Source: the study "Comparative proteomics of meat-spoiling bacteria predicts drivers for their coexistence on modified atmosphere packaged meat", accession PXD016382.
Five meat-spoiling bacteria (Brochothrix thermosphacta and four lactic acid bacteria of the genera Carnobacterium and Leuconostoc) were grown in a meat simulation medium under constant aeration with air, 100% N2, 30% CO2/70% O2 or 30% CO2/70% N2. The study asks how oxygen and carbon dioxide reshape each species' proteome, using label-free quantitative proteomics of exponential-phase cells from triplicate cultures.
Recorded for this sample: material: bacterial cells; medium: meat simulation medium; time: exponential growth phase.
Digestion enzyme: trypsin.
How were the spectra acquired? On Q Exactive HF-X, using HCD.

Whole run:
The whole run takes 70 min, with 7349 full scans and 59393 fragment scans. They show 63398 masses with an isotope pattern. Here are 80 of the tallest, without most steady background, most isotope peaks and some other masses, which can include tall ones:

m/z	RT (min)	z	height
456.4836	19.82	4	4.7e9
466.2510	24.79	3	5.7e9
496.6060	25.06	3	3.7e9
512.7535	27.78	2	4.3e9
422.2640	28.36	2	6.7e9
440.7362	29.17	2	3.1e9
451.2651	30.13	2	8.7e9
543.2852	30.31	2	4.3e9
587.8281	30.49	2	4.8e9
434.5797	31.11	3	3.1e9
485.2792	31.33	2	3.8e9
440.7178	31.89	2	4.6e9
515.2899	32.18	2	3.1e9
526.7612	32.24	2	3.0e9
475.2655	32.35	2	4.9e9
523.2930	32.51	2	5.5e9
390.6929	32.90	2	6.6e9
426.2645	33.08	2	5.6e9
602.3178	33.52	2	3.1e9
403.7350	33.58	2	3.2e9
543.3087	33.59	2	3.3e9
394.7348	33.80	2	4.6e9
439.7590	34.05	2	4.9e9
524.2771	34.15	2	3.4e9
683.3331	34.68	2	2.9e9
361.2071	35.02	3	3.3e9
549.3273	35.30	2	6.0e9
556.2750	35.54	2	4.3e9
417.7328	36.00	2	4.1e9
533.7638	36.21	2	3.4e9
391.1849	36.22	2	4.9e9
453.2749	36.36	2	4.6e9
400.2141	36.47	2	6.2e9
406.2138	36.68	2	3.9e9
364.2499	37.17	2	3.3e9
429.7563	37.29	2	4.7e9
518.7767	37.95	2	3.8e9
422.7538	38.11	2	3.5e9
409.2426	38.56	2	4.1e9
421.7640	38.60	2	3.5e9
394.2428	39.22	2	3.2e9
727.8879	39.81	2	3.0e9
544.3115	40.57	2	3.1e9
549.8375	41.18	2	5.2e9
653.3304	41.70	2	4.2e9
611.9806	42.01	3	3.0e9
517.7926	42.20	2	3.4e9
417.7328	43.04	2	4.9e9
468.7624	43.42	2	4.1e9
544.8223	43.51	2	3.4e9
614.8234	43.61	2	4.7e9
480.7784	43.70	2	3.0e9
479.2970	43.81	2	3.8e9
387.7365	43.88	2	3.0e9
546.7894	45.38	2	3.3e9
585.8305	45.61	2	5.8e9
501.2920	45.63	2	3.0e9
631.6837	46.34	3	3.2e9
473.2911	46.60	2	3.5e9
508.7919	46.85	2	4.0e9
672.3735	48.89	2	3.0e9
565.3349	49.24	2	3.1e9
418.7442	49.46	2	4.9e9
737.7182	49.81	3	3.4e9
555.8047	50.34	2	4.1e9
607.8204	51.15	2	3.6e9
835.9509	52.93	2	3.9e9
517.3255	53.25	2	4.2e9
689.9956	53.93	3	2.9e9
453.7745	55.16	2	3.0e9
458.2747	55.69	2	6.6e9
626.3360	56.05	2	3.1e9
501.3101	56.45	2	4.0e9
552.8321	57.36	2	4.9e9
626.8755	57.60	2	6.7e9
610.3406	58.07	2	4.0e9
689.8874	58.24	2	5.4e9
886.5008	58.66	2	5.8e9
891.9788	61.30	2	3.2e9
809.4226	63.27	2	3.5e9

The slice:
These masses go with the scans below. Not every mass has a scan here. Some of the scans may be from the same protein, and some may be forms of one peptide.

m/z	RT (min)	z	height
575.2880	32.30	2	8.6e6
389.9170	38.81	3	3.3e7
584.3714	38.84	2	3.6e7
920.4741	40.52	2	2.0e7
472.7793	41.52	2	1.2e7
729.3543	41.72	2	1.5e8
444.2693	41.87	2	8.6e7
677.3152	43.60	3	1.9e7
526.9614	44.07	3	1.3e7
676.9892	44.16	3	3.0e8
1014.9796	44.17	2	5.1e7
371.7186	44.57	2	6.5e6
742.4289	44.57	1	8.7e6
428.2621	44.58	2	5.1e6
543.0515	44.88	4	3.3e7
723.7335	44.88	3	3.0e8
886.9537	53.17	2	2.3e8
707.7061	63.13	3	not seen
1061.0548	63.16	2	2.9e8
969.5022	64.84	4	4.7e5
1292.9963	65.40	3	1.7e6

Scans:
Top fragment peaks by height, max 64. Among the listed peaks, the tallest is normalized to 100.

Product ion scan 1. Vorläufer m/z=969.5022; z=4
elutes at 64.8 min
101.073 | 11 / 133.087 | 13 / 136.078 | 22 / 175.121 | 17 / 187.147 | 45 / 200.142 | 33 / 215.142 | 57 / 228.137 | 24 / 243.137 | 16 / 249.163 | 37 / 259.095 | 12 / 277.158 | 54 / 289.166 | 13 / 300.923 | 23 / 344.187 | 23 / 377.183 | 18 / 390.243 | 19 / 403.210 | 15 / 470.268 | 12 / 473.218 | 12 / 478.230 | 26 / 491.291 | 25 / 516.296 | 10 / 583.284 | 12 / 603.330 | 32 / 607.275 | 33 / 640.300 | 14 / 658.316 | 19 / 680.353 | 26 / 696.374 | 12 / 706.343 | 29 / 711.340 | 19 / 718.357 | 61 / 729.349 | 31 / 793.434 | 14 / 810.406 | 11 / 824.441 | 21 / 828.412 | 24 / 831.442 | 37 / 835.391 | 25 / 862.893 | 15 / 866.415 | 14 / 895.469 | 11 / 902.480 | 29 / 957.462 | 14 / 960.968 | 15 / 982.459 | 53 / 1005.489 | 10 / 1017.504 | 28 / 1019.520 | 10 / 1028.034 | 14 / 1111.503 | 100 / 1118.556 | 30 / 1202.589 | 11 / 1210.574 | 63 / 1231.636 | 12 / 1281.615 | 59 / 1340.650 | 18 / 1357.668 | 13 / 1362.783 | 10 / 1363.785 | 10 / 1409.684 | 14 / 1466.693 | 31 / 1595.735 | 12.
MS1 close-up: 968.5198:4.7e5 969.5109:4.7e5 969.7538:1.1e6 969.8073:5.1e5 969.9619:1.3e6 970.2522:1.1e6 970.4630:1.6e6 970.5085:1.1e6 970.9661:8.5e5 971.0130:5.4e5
Candidate sequences:
  YLLTPEIFEELENTQPGKGNEIQLTDAIDSLNNR (90%)
Identified fragments: 101.073 [imm(Q)], 136.078 [imm(Y)], 175.121 [y1], 249.163 [a2], 277.158 [b2], 289.166 [y2], 390.243 [b3], 403.210 [y3], 491.291 [b4], 516.296 [y4], 603.330 [y5], 680.353 [y12^2+], 718.357 [y6], 831.442 [y7], 902.480 [y8], 1017.504 [y9], 1019.520 [y19-17^2+], 1028.034 [y19^2+], 1118.556 [y10], 1231.636 [y11]
Probable co-eluting peptide: TLEEGQAVEFEVETSDR [z=2] - 215.142 [b2], 344.187 [b3], 377.183 [y3], 478.230 [y4], 607.275 [y5], 658.316 [b6], 706.343 [y6], 729.349 [b7], 835.391 [y7], 957.462 [b9], 982.459 [y8], 1111.503 [y9], 1210.574 [y10], 1281.615 [y11], 1466.693 [y13], 1595.735 [y14]

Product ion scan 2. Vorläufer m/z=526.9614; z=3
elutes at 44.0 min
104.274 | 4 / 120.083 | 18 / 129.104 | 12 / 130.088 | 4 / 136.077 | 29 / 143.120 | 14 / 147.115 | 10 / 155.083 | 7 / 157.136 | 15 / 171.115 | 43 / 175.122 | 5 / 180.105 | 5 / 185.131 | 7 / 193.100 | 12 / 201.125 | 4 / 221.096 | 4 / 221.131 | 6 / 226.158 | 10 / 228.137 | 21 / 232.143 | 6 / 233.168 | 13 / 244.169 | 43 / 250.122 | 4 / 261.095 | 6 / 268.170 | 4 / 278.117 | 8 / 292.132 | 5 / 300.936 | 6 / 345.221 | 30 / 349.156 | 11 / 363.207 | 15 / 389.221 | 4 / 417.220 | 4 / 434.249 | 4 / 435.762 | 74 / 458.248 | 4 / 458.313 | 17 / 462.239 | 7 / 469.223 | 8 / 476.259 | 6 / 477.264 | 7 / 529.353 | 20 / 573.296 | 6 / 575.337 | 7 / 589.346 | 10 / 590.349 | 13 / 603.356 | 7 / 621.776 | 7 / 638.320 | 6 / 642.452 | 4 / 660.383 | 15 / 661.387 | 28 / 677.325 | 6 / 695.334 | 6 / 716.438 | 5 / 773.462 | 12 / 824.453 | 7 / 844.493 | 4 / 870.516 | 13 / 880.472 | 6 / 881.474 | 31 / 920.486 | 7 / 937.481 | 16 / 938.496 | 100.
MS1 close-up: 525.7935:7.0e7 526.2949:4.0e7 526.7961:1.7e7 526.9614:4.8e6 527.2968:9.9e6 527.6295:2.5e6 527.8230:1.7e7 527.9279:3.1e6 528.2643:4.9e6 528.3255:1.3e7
Candidate sequences:
  PKPEDAPSDLAIIGR (90%)
Identified fragments: 175.122 [y1], 226.158 [b2], 232.143 [y2], 434.249 [b4-18], 458.313 [y4], 469.223 [b9^2+], 529.353 [y5], 638.320 [b6], 844.493 [y8]

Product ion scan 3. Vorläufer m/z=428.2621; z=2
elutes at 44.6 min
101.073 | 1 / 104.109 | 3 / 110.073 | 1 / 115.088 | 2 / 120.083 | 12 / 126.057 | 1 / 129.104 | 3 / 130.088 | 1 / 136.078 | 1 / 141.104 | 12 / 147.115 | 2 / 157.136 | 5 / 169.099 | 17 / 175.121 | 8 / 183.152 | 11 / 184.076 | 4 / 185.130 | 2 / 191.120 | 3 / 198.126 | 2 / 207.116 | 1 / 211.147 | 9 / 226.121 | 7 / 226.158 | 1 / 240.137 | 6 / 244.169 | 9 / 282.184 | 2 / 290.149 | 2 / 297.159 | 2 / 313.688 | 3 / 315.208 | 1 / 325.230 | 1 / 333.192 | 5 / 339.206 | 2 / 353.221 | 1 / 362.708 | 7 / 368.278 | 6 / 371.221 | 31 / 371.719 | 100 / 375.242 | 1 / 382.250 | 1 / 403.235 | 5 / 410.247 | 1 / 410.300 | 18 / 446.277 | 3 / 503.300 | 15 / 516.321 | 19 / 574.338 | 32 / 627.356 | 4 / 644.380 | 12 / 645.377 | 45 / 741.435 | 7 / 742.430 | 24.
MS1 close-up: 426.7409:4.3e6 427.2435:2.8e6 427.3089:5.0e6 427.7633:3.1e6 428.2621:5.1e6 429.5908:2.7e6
Candidate sequences:
  IPAAGLGTR (99%)
Identified fragments: 141.104 [PA-28 internal], 169.099 [PA internal], 175.121 [y1], 183.152 [a2], 211.147 [b2], 240.137 [PAA internal], 282.184 [b3], 297.159 [PAAG internal], 325.230 [a4], 333.192 [y3], 353.221 [b4], 371.719 [y8^2+], 382.250 [a5], 410.247 [b5], 446.277 [y4], 503.300 [y5], 574.338 [y6], 645.377 [y7], 742.430 [y8]

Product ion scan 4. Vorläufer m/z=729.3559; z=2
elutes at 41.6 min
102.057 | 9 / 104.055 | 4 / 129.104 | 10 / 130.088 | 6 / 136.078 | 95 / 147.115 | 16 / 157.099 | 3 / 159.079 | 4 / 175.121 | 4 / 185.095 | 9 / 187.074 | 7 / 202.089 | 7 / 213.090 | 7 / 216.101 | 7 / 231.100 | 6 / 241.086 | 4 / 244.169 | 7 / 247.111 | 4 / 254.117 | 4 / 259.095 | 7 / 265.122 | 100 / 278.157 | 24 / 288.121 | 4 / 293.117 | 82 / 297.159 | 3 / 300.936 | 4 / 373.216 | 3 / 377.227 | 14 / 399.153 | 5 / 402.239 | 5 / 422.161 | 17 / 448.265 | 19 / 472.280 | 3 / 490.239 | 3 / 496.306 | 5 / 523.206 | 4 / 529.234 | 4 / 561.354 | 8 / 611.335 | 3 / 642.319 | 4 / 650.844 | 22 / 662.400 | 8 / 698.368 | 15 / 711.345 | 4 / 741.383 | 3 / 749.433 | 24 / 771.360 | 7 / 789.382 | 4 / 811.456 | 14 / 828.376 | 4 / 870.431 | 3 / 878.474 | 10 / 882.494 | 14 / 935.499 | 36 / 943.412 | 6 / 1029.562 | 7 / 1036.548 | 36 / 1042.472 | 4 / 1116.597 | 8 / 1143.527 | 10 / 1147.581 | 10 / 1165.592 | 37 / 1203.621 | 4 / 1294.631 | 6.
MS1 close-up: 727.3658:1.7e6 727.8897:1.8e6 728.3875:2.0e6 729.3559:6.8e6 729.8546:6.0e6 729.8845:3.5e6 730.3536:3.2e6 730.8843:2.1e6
Candidate sequences:
  YEETGESTLAVMK (99%)
Identified fragments: 102.057 [imm(E)], 104.055 [imm(M)], 129.104 [y1-18], 130.088 [y1-17], 136.078 [imm(Y)], 147.115 [y1], 159.079 [TG internal], 187.074 [GE internal], 213.090 [ET-18 internal], 231.100 [ET internal], 241.086 [EE-18 internal], 259.095 [EE internal], 265.122 [a2], 278.157 [y2], 288.121 [ETG internal], 293.117 [b2], 373.216 [STLA internal], 377.227 [y3], 422.161 [b3], 448.265 [y4], 523.206 [b4], 561.354 [y5], 662.400 [y6], 749.433 [y7], 878.474 [y8], 935.499 [y9], 1036.548 [y10], 1147.581 [y11-18], 1165.592 [y11], 1294.631 [y12]

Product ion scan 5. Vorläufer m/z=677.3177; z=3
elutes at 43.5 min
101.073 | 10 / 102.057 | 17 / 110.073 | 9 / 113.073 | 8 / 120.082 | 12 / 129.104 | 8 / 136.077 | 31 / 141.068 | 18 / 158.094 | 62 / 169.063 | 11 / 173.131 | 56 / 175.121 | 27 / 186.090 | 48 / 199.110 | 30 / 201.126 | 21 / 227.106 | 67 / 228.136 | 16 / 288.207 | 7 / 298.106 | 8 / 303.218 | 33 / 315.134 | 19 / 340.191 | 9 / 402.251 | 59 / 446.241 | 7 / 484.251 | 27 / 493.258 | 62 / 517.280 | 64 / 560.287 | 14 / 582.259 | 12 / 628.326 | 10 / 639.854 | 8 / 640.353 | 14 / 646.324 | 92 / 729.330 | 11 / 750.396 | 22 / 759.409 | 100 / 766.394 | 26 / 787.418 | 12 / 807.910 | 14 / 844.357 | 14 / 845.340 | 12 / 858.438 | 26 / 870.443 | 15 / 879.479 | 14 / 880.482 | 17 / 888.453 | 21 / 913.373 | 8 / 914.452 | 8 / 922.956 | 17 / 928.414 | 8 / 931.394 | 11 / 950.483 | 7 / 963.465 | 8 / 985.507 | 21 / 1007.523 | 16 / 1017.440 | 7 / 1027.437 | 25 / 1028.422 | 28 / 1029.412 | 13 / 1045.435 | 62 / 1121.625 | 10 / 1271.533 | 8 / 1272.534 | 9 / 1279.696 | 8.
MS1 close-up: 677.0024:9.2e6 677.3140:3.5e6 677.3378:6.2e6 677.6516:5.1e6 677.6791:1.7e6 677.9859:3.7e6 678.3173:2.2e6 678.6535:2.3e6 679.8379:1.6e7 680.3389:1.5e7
Candidate sequences:
  SIEDHFDSNPELEN(deam)NLR (95%)
Identified fragments: 102.057 [imm(E)], 110.073 [imm(H)], 120.082 [imm(F)], 158.094 [y1-17], 173.131 [a2], 175.121 [y1], 199.110 [PE-28 internal], 201.126 [b2], 227.106 [PE internal], 228.136 [NL internal], 288.207 [y2], 340.191 [PEL internal], 402.251 [y3], 484.251 [y8-18^2+], 493.258 [y8^2+], 517.280 [y4], 582.259 [b5], 646.324 [y5], 729.330 [b6], 759.409 [y6], 844.357 [b7], 870.443 [y7-18], 888.453 [y7], 913.373 [b8-18], 928.414 [b16^2+], 931.394 [b8], 985.507 [y8], 1017.440 [a9], 1045.435 [b9], 1271.533 [b11], 1272.534 [b11 13C]

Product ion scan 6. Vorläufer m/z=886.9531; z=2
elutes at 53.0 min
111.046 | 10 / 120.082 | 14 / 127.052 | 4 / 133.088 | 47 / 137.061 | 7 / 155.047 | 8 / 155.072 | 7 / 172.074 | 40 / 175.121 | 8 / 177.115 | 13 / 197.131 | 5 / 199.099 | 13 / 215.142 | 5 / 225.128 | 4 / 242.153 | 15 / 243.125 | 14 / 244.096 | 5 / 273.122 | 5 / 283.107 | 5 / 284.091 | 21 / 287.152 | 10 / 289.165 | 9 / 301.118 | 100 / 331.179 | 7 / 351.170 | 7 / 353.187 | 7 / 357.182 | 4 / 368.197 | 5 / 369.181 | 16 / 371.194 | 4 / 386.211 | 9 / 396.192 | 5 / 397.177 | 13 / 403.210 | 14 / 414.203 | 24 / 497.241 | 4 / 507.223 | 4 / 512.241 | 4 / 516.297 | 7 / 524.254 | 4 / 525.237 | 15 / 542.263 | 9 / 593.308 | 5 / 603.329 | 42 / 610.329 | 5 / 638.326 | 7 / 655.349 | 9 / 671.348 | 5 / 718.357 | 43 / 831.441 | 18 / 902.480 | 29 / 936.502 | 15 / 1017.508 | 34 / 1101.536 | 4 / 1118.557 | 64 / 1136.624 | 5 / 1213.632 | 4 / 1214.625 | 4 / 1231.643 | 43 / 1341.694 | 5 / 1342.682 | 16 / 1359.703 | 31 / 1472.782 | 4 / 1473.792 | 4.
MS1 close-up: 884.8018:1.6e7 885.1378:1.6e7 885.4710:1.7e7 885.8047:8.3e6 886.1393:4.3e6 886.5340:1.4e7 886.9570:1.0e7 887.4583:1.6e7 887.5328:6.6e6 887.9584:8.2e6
Compared with scan 1, the neutral mass is about 2102.09 Da lighter. The peaks in common include that scan's y4, y5, y6, y7, y8, y9, y10 and y11.
Candidate sequences:
  GNEIQLTDAIDSLNNR (99%)
Identified fragments: 155.047 [b2-17], 172.074 [b2], 175.121 [y1], 197.131 [LT-18 internal], 215.142 [LT internal], 242.153 [IQ internal], 244.096 [NE internal], 273.122 [a3], 283.107 [b3-18], 284.091 [b3-17], 289.165 [y2], 301.118 [b3], 353.187 [EIQ-18 internal], 357.182 [NEI internal], 371.194 [EIQ internal], 386.211 [a4], 396.192 [b4-18], 397.177 [b4-17], 403.210 [y3], 414.203 [b4], 516.297 [y4], 524.254 [b5-18], 525.237 [b5-17], 542.263 [b5], 603.329 [y5], 638.326 [b6-17], 655.349 [b6], 671.348 [y12-18^2+], 718.357 [y6], 831.441 [y7], 902.480 [y8], 1017.508 [y9], 1101.536 [y10-17], 1118.557 [y10], 1213.632 [y11-18], 1214.625 [y11-17], 1231.643 [y11], 1341.694 [y12-18], 1342.682 [y12-17], 1359.703 [y12], 1472.782 [y13], 1473.792 [y13 13C]

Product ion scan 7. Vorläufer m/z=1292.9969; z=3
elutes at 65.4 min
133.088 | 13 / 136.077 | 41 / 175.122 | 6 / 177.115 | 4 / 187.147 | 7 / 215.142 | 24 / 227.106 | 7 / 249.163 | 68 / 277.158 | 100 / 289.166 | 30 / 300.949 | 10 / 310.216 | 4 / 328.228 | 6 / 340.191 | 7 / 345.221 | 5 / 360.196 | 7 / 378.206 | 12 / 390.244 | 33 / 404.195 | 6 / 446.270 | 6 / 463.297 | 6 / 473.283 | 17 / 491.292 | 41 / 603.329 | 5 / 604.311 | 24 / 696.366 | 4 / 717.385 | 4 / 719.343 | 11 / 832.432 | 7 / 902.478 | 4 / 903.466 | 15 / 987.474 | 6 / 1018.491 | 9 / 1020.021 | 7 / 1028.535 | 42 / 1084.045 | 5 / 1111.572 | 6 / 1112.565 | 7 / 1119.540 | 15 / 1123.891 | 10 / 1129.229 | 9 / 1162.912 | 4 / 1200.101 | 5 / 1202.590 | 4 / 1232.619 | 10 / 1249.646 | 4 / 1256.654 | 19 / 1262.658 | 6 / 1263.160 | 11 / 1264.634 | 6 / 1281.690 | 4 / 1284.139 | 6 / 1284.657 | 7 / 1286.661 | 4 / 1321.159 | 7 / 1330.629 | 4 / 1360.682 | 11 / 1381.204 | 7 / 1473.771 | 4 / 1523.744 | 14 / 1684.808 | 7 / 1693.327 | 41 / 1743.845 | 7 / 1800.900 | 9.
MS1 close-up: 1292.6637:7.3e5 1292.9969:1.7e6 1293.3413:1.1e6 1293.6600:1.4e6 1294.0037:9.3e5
Candidate sequences:
  YLLTPEIFEELENTQPGKGNEIQLTDAIDSLN(deam)NR with an M+1 precursor (85%)
Identified fragments: 136.077 [imm(Y)], 175.122 [y1], 187.147 [LT-28 internal], 215.142 [LT internal], 227.106 [PE internal], 249.163 [a2], 277.158 [b2], 289.166 [y2], 310.216 [LLT-18 internal], 328.228 [LLT internal], 340.191 [PEI internal], 390.244 [b3], 404.195 [y3], 463.297 [a4], 473.283 [b4-18], 491.292 [b4], 604.311 [y5], 717.385 [b6], 719.343 [y6], 832.432 [y7], 903.466 [y8], 1018.491 [y9], 1020.021 [y19-17^2+], 1028.535 [y19^2+], 1084.045 [y20-17^2+], 1119.540 [y10], 1162.912 [y31^3+], 1200.101 [y22^2+], 1232.619 [y11], 1249.646 [b22-18^2+], 1264.634 [y23^2+], 1286.661 [precursor-18^3+], 1321.159 [y24^2+], 1360.682 [y12], 1473.771 [y13], 1523.744 [y27^2+], 1684.808 [y30-17^2+], 1693.327 [y30^2+], 1743.845 [y31^2+]

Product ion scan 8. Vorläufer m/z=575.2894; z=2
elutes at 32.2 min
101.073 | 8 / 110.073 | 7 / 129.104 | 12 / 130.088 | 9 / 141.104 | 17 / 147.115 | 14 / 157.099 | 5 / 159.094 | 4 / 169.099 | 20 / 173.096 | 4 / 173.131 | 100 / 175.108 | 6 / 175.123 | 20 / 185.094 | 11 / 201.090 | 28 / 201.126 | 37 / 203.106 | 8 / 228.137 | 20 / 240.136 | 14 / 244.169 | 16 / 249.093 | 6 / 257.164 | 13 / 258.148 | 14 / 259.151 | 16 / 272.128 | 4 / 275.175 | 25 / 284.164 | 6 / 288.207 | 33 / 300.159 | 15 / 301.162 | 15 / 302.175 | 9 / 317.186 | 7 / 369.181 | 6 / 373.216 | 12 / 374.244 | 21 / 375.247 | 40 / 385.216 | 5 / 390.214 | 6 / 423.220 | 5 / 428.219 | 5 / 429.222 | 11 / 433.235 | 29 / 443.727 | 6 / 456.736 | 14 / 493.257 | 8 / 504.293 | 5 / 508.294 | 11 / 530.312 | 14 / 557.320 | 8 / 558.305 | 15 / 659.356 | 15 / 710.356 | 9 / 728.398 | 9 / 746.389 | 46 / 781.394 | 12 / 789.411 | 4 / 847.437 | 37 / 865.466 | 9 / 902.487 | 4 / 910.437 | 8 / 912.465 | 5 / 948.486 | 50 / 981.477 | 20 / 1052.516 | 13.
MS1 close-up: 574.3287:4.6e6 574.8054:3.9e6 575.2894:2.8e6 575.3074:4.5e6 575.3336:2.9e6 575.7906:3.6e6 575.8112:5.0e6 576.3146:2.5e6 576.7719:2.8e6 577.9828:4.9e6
Candidate sequences:
  PAAEASDGLYR (90%)
Identified fragments: 141.104 [a2], 169.099 [b2], 175.123 [y1], 240.136 [b3], 369.181 [b4], 508.294 [y4], 710.356 [y6], 781.394 [y7], 910.437 [y8], 981.477 [y9], 1052.516 [y10]

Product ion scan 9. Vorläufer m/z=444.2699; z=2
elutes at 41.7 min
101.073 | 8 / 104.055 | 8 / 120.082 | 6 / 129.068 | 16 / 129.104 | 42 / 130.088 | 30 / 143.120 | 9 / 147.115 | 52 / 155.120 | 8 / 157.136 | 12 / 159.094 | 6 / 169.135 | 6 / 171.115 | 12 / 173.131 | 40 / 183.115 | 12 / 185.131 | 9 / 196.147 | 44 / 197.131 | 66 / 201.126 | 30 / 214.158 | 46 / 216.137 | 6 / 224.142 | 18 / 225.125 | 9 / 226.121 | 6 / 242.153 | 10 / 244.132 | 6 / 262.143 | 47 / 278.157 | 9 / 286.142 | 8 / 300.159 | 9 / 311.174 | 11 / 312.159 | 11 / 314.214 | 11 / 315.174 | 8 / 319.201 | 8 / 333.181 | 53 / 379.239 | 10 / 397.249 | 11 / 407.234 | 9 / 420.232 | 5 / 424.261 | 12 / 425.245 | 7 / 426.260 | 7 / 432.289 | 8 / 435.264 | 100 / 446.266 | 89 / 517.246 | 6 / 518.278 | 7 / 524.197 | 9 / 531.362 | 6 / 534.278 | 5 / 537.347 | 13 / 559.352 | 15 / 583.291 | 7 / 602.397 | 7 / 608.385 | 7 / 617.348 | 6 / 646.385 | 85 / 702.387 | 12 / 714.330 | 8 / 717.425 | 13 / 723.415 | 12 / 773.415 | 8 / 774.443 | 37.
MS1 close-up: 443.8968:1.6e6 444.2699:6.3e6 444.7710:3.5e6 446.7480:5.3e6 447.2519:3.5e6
Candidate sequences:
  LGDAVLTAK (99%)
Identified fragments: 129.104 [y1-18], 130.088 [y1-17], 143.120 [a2], 147.115 [y1], 171.115 [b2], 201.126 [y2-17], 286.142 [b3], 319.201 [y3], 432.289 [y4], 435.264 [precursor-18^2+], 531.362 [y5], 602.397 [y6], 717.425 [y7], 723.415 [b8-18], 774.443 [y8]

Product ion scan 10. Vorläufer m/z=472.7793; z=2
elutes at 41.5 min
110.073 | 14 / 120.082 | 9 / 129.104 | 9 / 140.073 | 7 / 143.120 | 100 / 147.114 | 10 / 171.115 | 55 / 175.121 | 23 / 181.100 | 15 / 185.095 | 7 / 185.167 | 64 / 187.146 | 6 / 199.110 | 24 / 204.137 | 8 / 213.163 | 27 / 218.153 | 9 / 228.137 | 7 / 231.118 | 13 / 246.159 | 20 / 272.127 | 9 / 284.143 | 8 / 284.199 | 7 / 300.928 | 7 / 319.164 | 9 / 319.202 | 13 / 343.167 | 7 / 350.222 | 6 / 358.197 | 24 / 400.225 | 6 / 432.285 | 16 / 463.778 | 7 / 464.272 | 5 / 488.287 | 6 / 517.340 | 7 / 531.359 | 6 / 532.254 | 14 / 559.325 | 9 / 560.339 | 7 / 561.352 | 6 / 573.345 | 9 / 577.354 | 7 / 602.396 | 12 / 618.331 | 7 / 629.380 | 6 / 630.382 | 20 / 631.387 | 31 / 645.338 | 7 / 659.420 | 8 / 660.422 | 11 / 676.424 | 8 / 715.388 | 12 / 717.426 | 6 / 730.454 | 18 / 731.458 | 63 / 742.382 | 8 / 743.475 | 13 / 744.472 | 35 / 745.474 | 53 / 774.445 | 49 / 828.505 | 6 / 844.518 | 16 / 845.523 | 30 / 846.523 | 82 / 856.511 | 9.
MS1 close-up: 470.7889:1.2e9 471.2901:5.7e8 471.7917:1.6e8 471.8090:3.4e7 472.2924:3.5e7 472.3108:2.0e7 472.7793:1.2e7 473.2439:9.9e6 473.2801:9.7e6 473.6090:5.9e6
Relative to scan 9, the neutral mass is about 57.02 Da heavier. Shared peaks include scan 9's y1, y3, y4, y5, y6, y7 and y8. Moved by the same mass: that scan's b2 to 228.137 (b3 here), b3 to 343.167 (b4 here).
Candidate sequences:
  GLGDAVLTAK (99%)
Identified fragments: 129.104 [y1-18], 143.120 [a2], 147.114 [y1], 171.115 [b2], 218.153 [y2], 228.137 [b3], 284.199 [AVL internal], 319.202 [y3], 343.167 [b4], 432.285 [y4], 463.778 [precursor-18^2+], 464.272 [precursor-17^2+], 531.359 [y5], 602.396 [y6], 717.426 [y7], 774.445 [y8]
Probable co-eluting peptide: IVHLNVPINNER [z=3] - 175.121 [y1], 213.163 [b2], 350.222 [b3], 532.254 [y4], 577.354 [b5], 645.338 [y5], 676.424 [b6]

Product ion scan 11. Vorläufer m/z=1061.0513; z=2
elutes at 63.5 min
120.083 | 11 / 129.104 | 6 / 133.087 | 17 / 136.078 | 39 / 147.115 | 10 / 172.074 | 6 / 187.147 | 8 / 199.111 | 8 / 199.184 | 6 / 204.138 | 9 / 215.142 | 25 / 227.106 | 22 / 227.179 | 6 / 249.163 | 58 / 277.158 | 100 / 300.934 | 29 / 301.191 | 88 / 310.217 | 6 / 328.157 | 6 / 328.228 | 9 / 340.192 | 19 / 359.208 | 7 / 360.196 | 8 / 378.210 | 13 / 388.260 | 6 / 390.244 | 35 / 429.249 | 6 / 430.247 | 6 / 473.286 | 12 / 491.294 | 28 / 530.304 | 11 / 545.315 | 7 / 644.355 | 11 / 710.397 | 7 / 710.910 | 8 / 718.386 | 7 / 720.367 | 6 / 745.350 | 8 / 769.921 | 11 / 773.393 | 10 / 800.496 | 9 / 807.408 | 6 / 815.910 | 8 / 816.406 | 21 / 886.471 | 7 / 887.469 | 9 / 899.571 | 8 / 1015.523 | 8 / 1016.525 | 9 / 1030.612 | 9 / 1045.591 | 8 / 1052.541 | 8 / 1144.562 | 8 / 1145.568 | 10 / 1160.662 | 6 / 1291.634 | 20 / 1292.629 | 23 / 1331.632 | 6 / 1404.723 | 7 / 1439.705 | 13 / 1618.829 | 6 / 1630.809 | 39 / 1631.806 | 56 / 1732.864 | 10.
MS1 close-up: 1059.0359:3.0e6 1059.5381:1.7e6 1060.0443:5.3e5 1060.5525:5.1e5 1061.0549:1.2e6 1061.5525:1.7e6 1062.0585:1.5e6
Compared with scan 1, this peptide measures about 1753.89 Da lighter. The peaks in common include scan 1's b2, b3 and b4.
Candidate sequences:
  YLLTPEIFEELENTQPGK (99%)
Identified fragments: 120.083 [imm(F)], 129.104 [y1-18], 136.078 [imm(Y)], 147.115 [y1], 187.147 [LT-28 internal], 199.111 [TP internal], 199.184 [LL-28 internal], 204.138 [y2], 215.142 [LT internal], 227.106 [PE internal], 227.179 [LL internal], 249.163 [a2], 277.158 [b2], 301.191 [y3], 310.217 [LLT-18 internal], 328.157 [TPE internal], 328.228 [LLT internal], 340.192 [PEI internal], 390.244 [b3], 429.249 [y4], 473.286 [b4-18], 491.294 [b4], 530.304 [y5], 644.355 [y6], 745.350 [PEIFEE internal], 773.393 [y7], 807.408 [y14-17^2+], 815.910 [y14^2+], 886.471 [y8], 1015.523 [y9], 1016.525 [y9 13C], 1052.541 [precursor-17^2+], 1144.562 [y10], 1145.568 [y10 13C], 1291.634 [y11], 1292.629 [y11 13C], 1404.723 [y12], 1630.809 [y14], 1631.806 [y14 13C]

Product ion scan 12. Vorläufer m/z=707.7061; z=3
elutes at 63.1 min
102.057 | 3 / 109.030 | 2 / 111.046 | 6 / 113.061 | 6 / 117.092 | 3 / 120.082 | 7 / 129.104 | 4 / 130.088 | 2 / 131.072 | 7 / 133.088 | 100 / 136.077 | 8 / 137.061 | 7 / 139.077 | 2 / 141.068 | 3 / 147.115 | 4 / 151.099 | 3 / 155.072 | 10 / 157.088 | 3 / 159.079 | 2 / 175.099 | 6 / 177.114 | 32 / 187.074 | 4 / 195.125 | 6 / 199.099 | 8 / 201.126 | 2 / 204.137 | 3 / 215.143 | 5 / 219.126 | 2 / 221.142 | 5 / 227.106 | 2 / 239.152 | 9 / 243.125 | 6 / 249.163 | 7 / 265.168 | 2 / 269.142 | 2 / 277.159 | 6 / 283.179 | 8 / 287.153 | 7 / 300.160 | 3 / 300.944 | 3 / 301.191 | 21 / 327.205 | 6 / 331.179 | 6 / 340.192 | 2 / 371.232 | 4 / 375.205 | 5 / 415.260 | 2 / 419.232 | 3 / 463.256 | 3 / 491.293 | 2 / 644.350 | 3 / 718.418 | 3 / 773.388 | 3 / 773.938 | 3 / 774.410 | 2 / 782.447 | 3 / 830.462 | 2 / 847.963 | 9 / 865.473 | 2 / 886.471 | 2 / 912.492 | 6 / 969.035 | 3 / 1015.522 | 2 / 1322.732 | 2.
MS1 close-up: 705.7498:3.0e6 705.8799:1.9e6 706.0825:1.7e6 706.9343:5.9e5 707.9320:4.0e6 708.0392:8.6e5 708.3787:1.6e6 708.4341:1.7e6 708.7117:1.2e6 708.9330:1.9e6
Same neutral mass as scan 11, in a different charge state and at about the same time. Recurring here: that scan's b4, y1, y2, y3, y6, y7, y8 and y9.
Candidate sequences:
  YLLTPEIFEELENTQPGK (99%)
Identified fragments: 102.057 [imm(E)], 120.082 [imm(F)], 129.104 [y1-18], 130.088 [y1-17], 136.077 [imm(Y)], 147.115 [y1], 151.099 [y3^2+], 204.137 [y2], 249.163 [a2], 277.159 [b2], 283.179 [y3-18], 301.191 [y3], 491.293 [b4], 644.350 [y6], 773.388 [y7], 886.471 [y8], 1015.522 [y9]

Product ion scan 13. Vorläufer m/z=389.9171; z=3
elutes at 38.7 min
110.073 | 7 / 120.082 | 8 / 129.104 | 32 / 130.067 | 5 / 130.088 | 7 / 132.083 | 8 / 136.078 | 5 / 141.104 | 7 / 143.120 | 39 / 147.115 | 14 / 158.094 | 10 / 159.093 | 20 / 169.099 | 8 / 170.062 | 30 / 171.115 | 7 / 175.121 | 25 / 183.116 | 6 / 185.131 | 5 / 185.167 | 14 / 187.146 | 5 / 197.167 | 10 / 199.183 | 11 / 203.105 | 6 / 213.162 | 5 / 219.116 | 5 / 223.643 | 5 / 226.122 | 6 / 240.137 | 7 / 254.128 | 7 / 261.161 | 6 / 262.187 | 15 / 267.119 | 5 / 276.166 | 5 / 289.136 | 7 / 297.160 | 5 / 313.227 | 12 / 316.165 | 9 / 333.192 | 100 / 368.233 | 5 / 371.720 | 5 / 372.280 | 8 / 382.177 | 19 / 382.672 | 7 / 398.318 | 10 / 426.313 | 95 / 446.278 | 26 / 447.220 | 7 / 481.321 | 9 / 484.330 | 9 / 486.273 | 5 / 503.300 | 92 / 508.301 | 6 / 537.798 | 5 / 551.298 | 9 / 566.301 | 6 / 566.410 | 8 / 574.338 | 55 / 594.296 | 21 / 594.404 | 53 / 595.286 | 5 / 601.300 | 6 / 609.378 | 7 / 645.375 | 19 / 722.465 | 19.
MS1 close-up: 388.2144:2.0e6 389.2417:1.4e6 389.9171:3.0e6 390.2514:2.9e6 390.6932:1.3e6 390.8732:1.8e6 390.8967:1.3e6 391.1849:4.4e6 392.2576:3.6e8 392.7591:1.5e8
Against scan 3, the neutral mass is about 312.22 Da heavier. Recurring here: that scan's y1, y3, y4, y5, y6, y7 and y8^2+. Shifted by that mass: scan 3's b3 to 594.404 (b6 here), b5 to 722.465 (b8 here).
Candidate sequences:
  KAIIPAAGLGTR (99%)
Identified fragments: 141.104 [PA-28 internal], 143.120 [GL-28 internal], 158.094 [y1-17], 169.099 [PA internal], 171.115 [GL internal], 175.121 [y1], 183.116 [b2-17], 185.131 [AI internal], 223.643 [y4^2+], 240.137 [PAA internal], 262.187 [b5^2+], 276.166 [y2], 297.160 [PAAG internal], 313.227 [b3], 316.165 [y3-17], 333.192 [y3], 371.720 [y8^2+], 398.318 [a4], 426.313 [b4], 446.278 [y4], 486.273 [y5-17], 503.300 [y5], 566.410 [a6], 574.338 [y6], 594.404 [b6], 645.375 [y7], 722.465 [b8]

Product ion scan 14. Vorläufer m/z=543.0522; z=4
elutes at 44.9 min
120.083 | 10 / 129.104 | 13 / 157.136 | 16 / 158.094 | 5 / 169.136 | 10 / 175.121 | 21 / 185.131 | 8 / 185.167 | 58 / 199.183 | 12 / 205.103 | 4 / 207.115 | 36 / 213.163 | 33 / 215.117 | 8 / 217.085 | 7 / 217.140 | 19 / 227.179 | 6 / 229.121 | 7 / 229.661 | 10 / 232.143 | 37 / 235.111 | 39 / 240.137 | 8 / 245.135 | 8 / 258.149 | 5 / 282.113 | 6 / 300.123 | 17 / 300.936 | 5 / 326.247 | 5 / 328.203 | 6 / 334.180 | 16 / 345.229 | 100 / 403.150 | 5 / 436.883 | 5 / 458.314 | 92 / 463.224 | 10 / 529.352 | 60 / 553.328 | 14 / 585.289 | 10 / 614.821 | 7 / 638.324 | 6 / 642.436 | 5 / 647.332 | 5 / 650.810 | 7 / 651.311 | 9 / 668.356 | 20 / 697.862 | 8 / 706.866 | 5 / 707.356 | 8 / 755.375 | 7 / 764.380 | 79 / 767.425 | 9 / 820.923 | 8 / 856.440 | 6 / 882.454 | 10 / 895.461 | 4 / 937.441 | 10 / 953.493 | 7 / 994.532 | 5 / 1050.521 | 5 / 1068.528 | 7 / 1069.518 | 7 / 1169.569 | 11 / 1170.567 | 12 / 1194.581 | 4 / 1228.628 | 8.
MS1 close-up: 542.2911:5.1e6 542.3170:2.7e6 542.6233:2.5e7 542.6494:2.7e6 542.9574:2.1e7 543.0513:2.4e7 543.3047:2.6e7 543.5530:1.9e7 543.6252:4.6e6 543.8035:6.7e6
Against scan 2, the neutral mass is about 590.32 Da heavier. Shared peaks include scan 2's y1, y2, y4 and y5. Moved by the same mass, divided by the ion's charge: that scan's b6 to 1228.628 (b11 here), b9^2+ to 764.380 (b14^2+ here).
Candidate sequences:
  SFVEKPKPEDAPSDLAIIGR (99%)
Identified fragments: 120.083 [imm(F)], 157.136 [LA-28 internal], 158.094 [y1-17], 175.121 [y1], 185.131 [LA internal], 199.183 [II-28 internal], 207.115 [a2], 215.117 [y2-17], 227.179 [II internal], 229.121 [VE internal], 229.661 [y4^2+], 232.143 [y2], 235.111 [b2], 240.137 [EK-18 internal], 258.149 [EK internal], 282.113 [PSD-18 internal], 300.123 [PSD internal], 328.203 [y3-17], 334.180 [b3], 345.229 [y3], 458.314 [y4], 463.224 [b4], 529.352 [y5], 614.821 [b11^2+], 638.324 [PKPEDA internal], 642.436 [y6], 668.356 [y13-18^2+], 697.862 [b13-18^2+], 706.866 [b13^2+], 755.375 [b14-18^2+], 764.380 [b14^2+], 820.923 [b15^2+], 856.440 [b16^2+], 1228.628 [b11]

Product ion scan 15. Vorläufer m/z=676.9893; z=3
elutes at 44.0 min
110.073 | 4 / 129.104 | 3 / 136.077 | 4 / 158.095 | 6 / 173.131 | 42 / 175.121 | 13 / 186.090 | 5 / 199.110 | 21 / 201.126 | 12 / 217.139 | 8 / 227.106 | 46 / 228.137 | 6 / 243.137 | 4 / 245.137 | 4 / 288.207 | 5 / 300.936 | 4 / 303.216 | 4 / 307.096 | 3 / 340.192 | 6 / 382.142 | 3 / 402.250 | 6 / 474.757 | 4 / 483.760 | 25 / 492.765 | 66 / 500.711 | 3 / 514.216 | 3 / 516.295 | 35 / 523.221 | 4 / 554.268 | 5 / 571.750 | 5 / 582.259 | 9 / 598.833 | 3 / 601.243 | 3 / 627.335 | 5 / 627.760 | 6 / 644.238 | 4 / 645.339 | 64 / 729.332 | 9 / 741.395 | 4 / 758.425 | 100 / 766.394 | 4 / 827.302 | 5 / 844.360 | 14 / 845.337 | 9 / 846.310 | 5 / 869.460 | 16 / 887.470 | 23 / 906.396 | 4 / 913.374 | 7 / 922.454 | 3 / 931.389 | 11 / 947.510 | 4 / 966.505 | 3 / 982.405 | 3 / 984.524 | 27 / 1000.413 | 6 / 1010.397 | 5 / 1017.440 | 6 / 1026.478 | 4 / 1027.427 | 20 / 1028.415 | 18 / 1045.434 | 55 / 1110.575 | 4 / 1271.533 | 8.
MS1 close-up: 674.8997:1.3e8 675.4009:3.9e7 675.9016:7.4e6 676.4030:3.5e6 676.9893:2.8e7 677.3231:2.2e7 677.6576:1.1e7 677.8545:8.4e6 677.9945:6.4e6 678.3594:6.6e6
Compared with scan 5, the neutral mass is about 0.99 Da lighter. Shared peaks include scan 5's b6, b7, b8, b9, b11, y1, y2 and y3. Shifted by that mass: that scan's y4 to 516.295, y5 to 645.339, y6 to 758.425, y7 to 887.470, y8 to 984.524.
Candidate sequences:
  SIEDHFDSNPELENNLR (99%)
Identified fragments: 110.073 [imm(H)], 158.095 [y1-17], 173.131 [a2], 175.121 [y1], 199.110 [PE-28 internal], 201.126 [b2], 227.106 [PE internal], 228.137 [NL internal], 243.137 [IE internal], 288.207 [y2], 340.192 [PEL internal], 382.142 [EDH internal], 402.250 [y3], 483.760 [y8-18^2+], 492.765 [y8^2+], 514.216 [b9-18^2+], 516.295 [y4], 523.221 [b9^2+], 554.268 [a5], 571.750 [b10^2+], 582.259 [b5], 627.335 [y5-18], 627.760 [b11-17^2+], 645.339 [y5], 729.332 [b6], 741.395 [y6-17], 758.425 [y6], 844.360 [b7], 869.460 [y7-18], 887.470 [y7], 913.374 [b8-18], 931.389 [b8], 966.505 [y8-18], 984.524 [y8], 1017.440 [a9], 1027.427 [b9-18], 1028.415 [b9-17], 1045.434 [b9], 1271.533 [b11]

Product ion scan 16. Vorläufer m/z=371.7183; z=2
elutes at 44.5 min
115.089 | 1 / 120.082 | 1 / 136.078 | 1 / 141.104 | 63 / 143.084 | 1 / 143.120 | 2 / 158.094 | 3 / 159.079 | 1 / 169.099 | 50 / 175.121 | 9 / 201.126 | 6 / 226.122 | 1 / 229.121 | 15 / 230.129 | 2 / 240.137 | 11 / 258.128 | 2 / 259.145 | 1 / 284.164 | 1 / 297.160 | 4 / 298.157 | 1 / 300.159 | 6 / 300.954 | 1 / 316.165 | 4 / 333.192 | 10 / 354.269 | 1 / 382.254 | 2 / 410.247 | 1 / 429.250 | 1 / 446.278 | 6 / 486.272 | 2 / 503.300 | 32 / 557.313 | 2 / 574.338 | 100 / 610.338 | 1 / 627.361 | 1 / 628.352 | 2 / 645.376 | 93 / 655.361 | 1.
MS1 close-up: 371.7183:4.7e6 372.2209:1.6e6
Compared with scan 3, this peptide measures about 113.09 Da lighter. Recurring here: scan 3's y1, y3, y4, y5, y6 and y7. Moved by the same mass: that scan's b3 to 169.099 (b2 here), b4 to 240.137 (b3 here), b5 to 297.160 (b4 here).
Candidate sequences:
  PAAGLGTR (99%)
Identified fragments: 115.089 [AA-28 internal], 141.104 [a2], 143.084 [AA internal], 158.094 [y1-17], 159.079 [GT internal], 169.099 [b2], 175.121 [y1], 240.137 [b3], 259.145 [y2-17], 297.160 [b4], 316.165 [y3-17], 333.192 [y3], 410.247 [b5], 429.250 [y4-17], 446.278 [y4], 486.272 [y5-17], 503.300 [y5], 557.313 [y6-17], 574.338 [y6], 627.361 [y7-18], 628.352 [y7-17], 645.376 [y7]

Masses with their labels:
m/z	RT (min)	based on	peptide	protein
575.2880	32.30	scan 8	PAAEASDGLYR	galU
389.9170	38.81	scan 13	KAIIPAAGLGTR	galU
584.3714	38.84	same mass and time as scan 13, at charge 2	KAIIPAAGLGTR	galU
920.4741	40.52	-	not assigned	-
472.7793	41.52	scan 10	GLGDAVLTAK	galU
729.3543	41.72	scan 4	YEETGESTLAVMK	galU
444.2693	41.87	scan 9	LGDAVLTAK	galU
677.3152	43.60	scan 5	SIEDHFDSNPELEN(deam)NLR	galU
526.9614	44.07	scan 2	PKPEDAPSDLAIIGR	galU
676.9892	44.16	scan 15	SIEDHFDSNPELENNLR	galU
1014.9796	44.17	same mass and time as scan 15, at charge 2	SIEDHFDSNPELENNLR	galU
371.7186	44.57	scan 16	PAAGLGTR	galU
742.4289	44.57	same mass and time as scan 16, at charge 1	PAAGLGTR	galU
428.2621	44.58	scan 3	IPAAGLGTR	galU
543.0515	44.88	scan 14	SFVEKPKPEDAPSDLAIIGR	galU
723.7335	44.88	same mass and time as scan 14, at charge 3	SFVEKPKPEDAPSDLAIIGR	galU
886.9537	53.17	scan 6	GNEIQLTDAIDSLNNR	galU
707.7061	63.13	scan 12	YLLTPEIFEELENTQPGK	galU
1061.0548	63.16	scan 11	YLLTPEIFEELENTQPGK	galU
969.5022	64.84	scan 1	YLLTPEIFEELENTQPGKGNEIQLTDAIDSLNNR	galU
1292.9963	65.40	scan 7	YLLTPEIFEELENTQPGKGNEIQLTDAIDSLN(deam)NR with an M+1 precursor	galU

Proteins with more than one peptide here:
- Scans 1, 2, 3, 4, 5, 6, 7, 8, 9, 10, 11, 12, 13, 14, 15 and 16: 13 peptides of UTP--glucose-1-phosphate uridylyltransferase (galU, A0A9Q3XU18). These scans cover residues 6-17, 63-79, 108-117, 148-160, 174-184 and 187-240 of its 290 residues.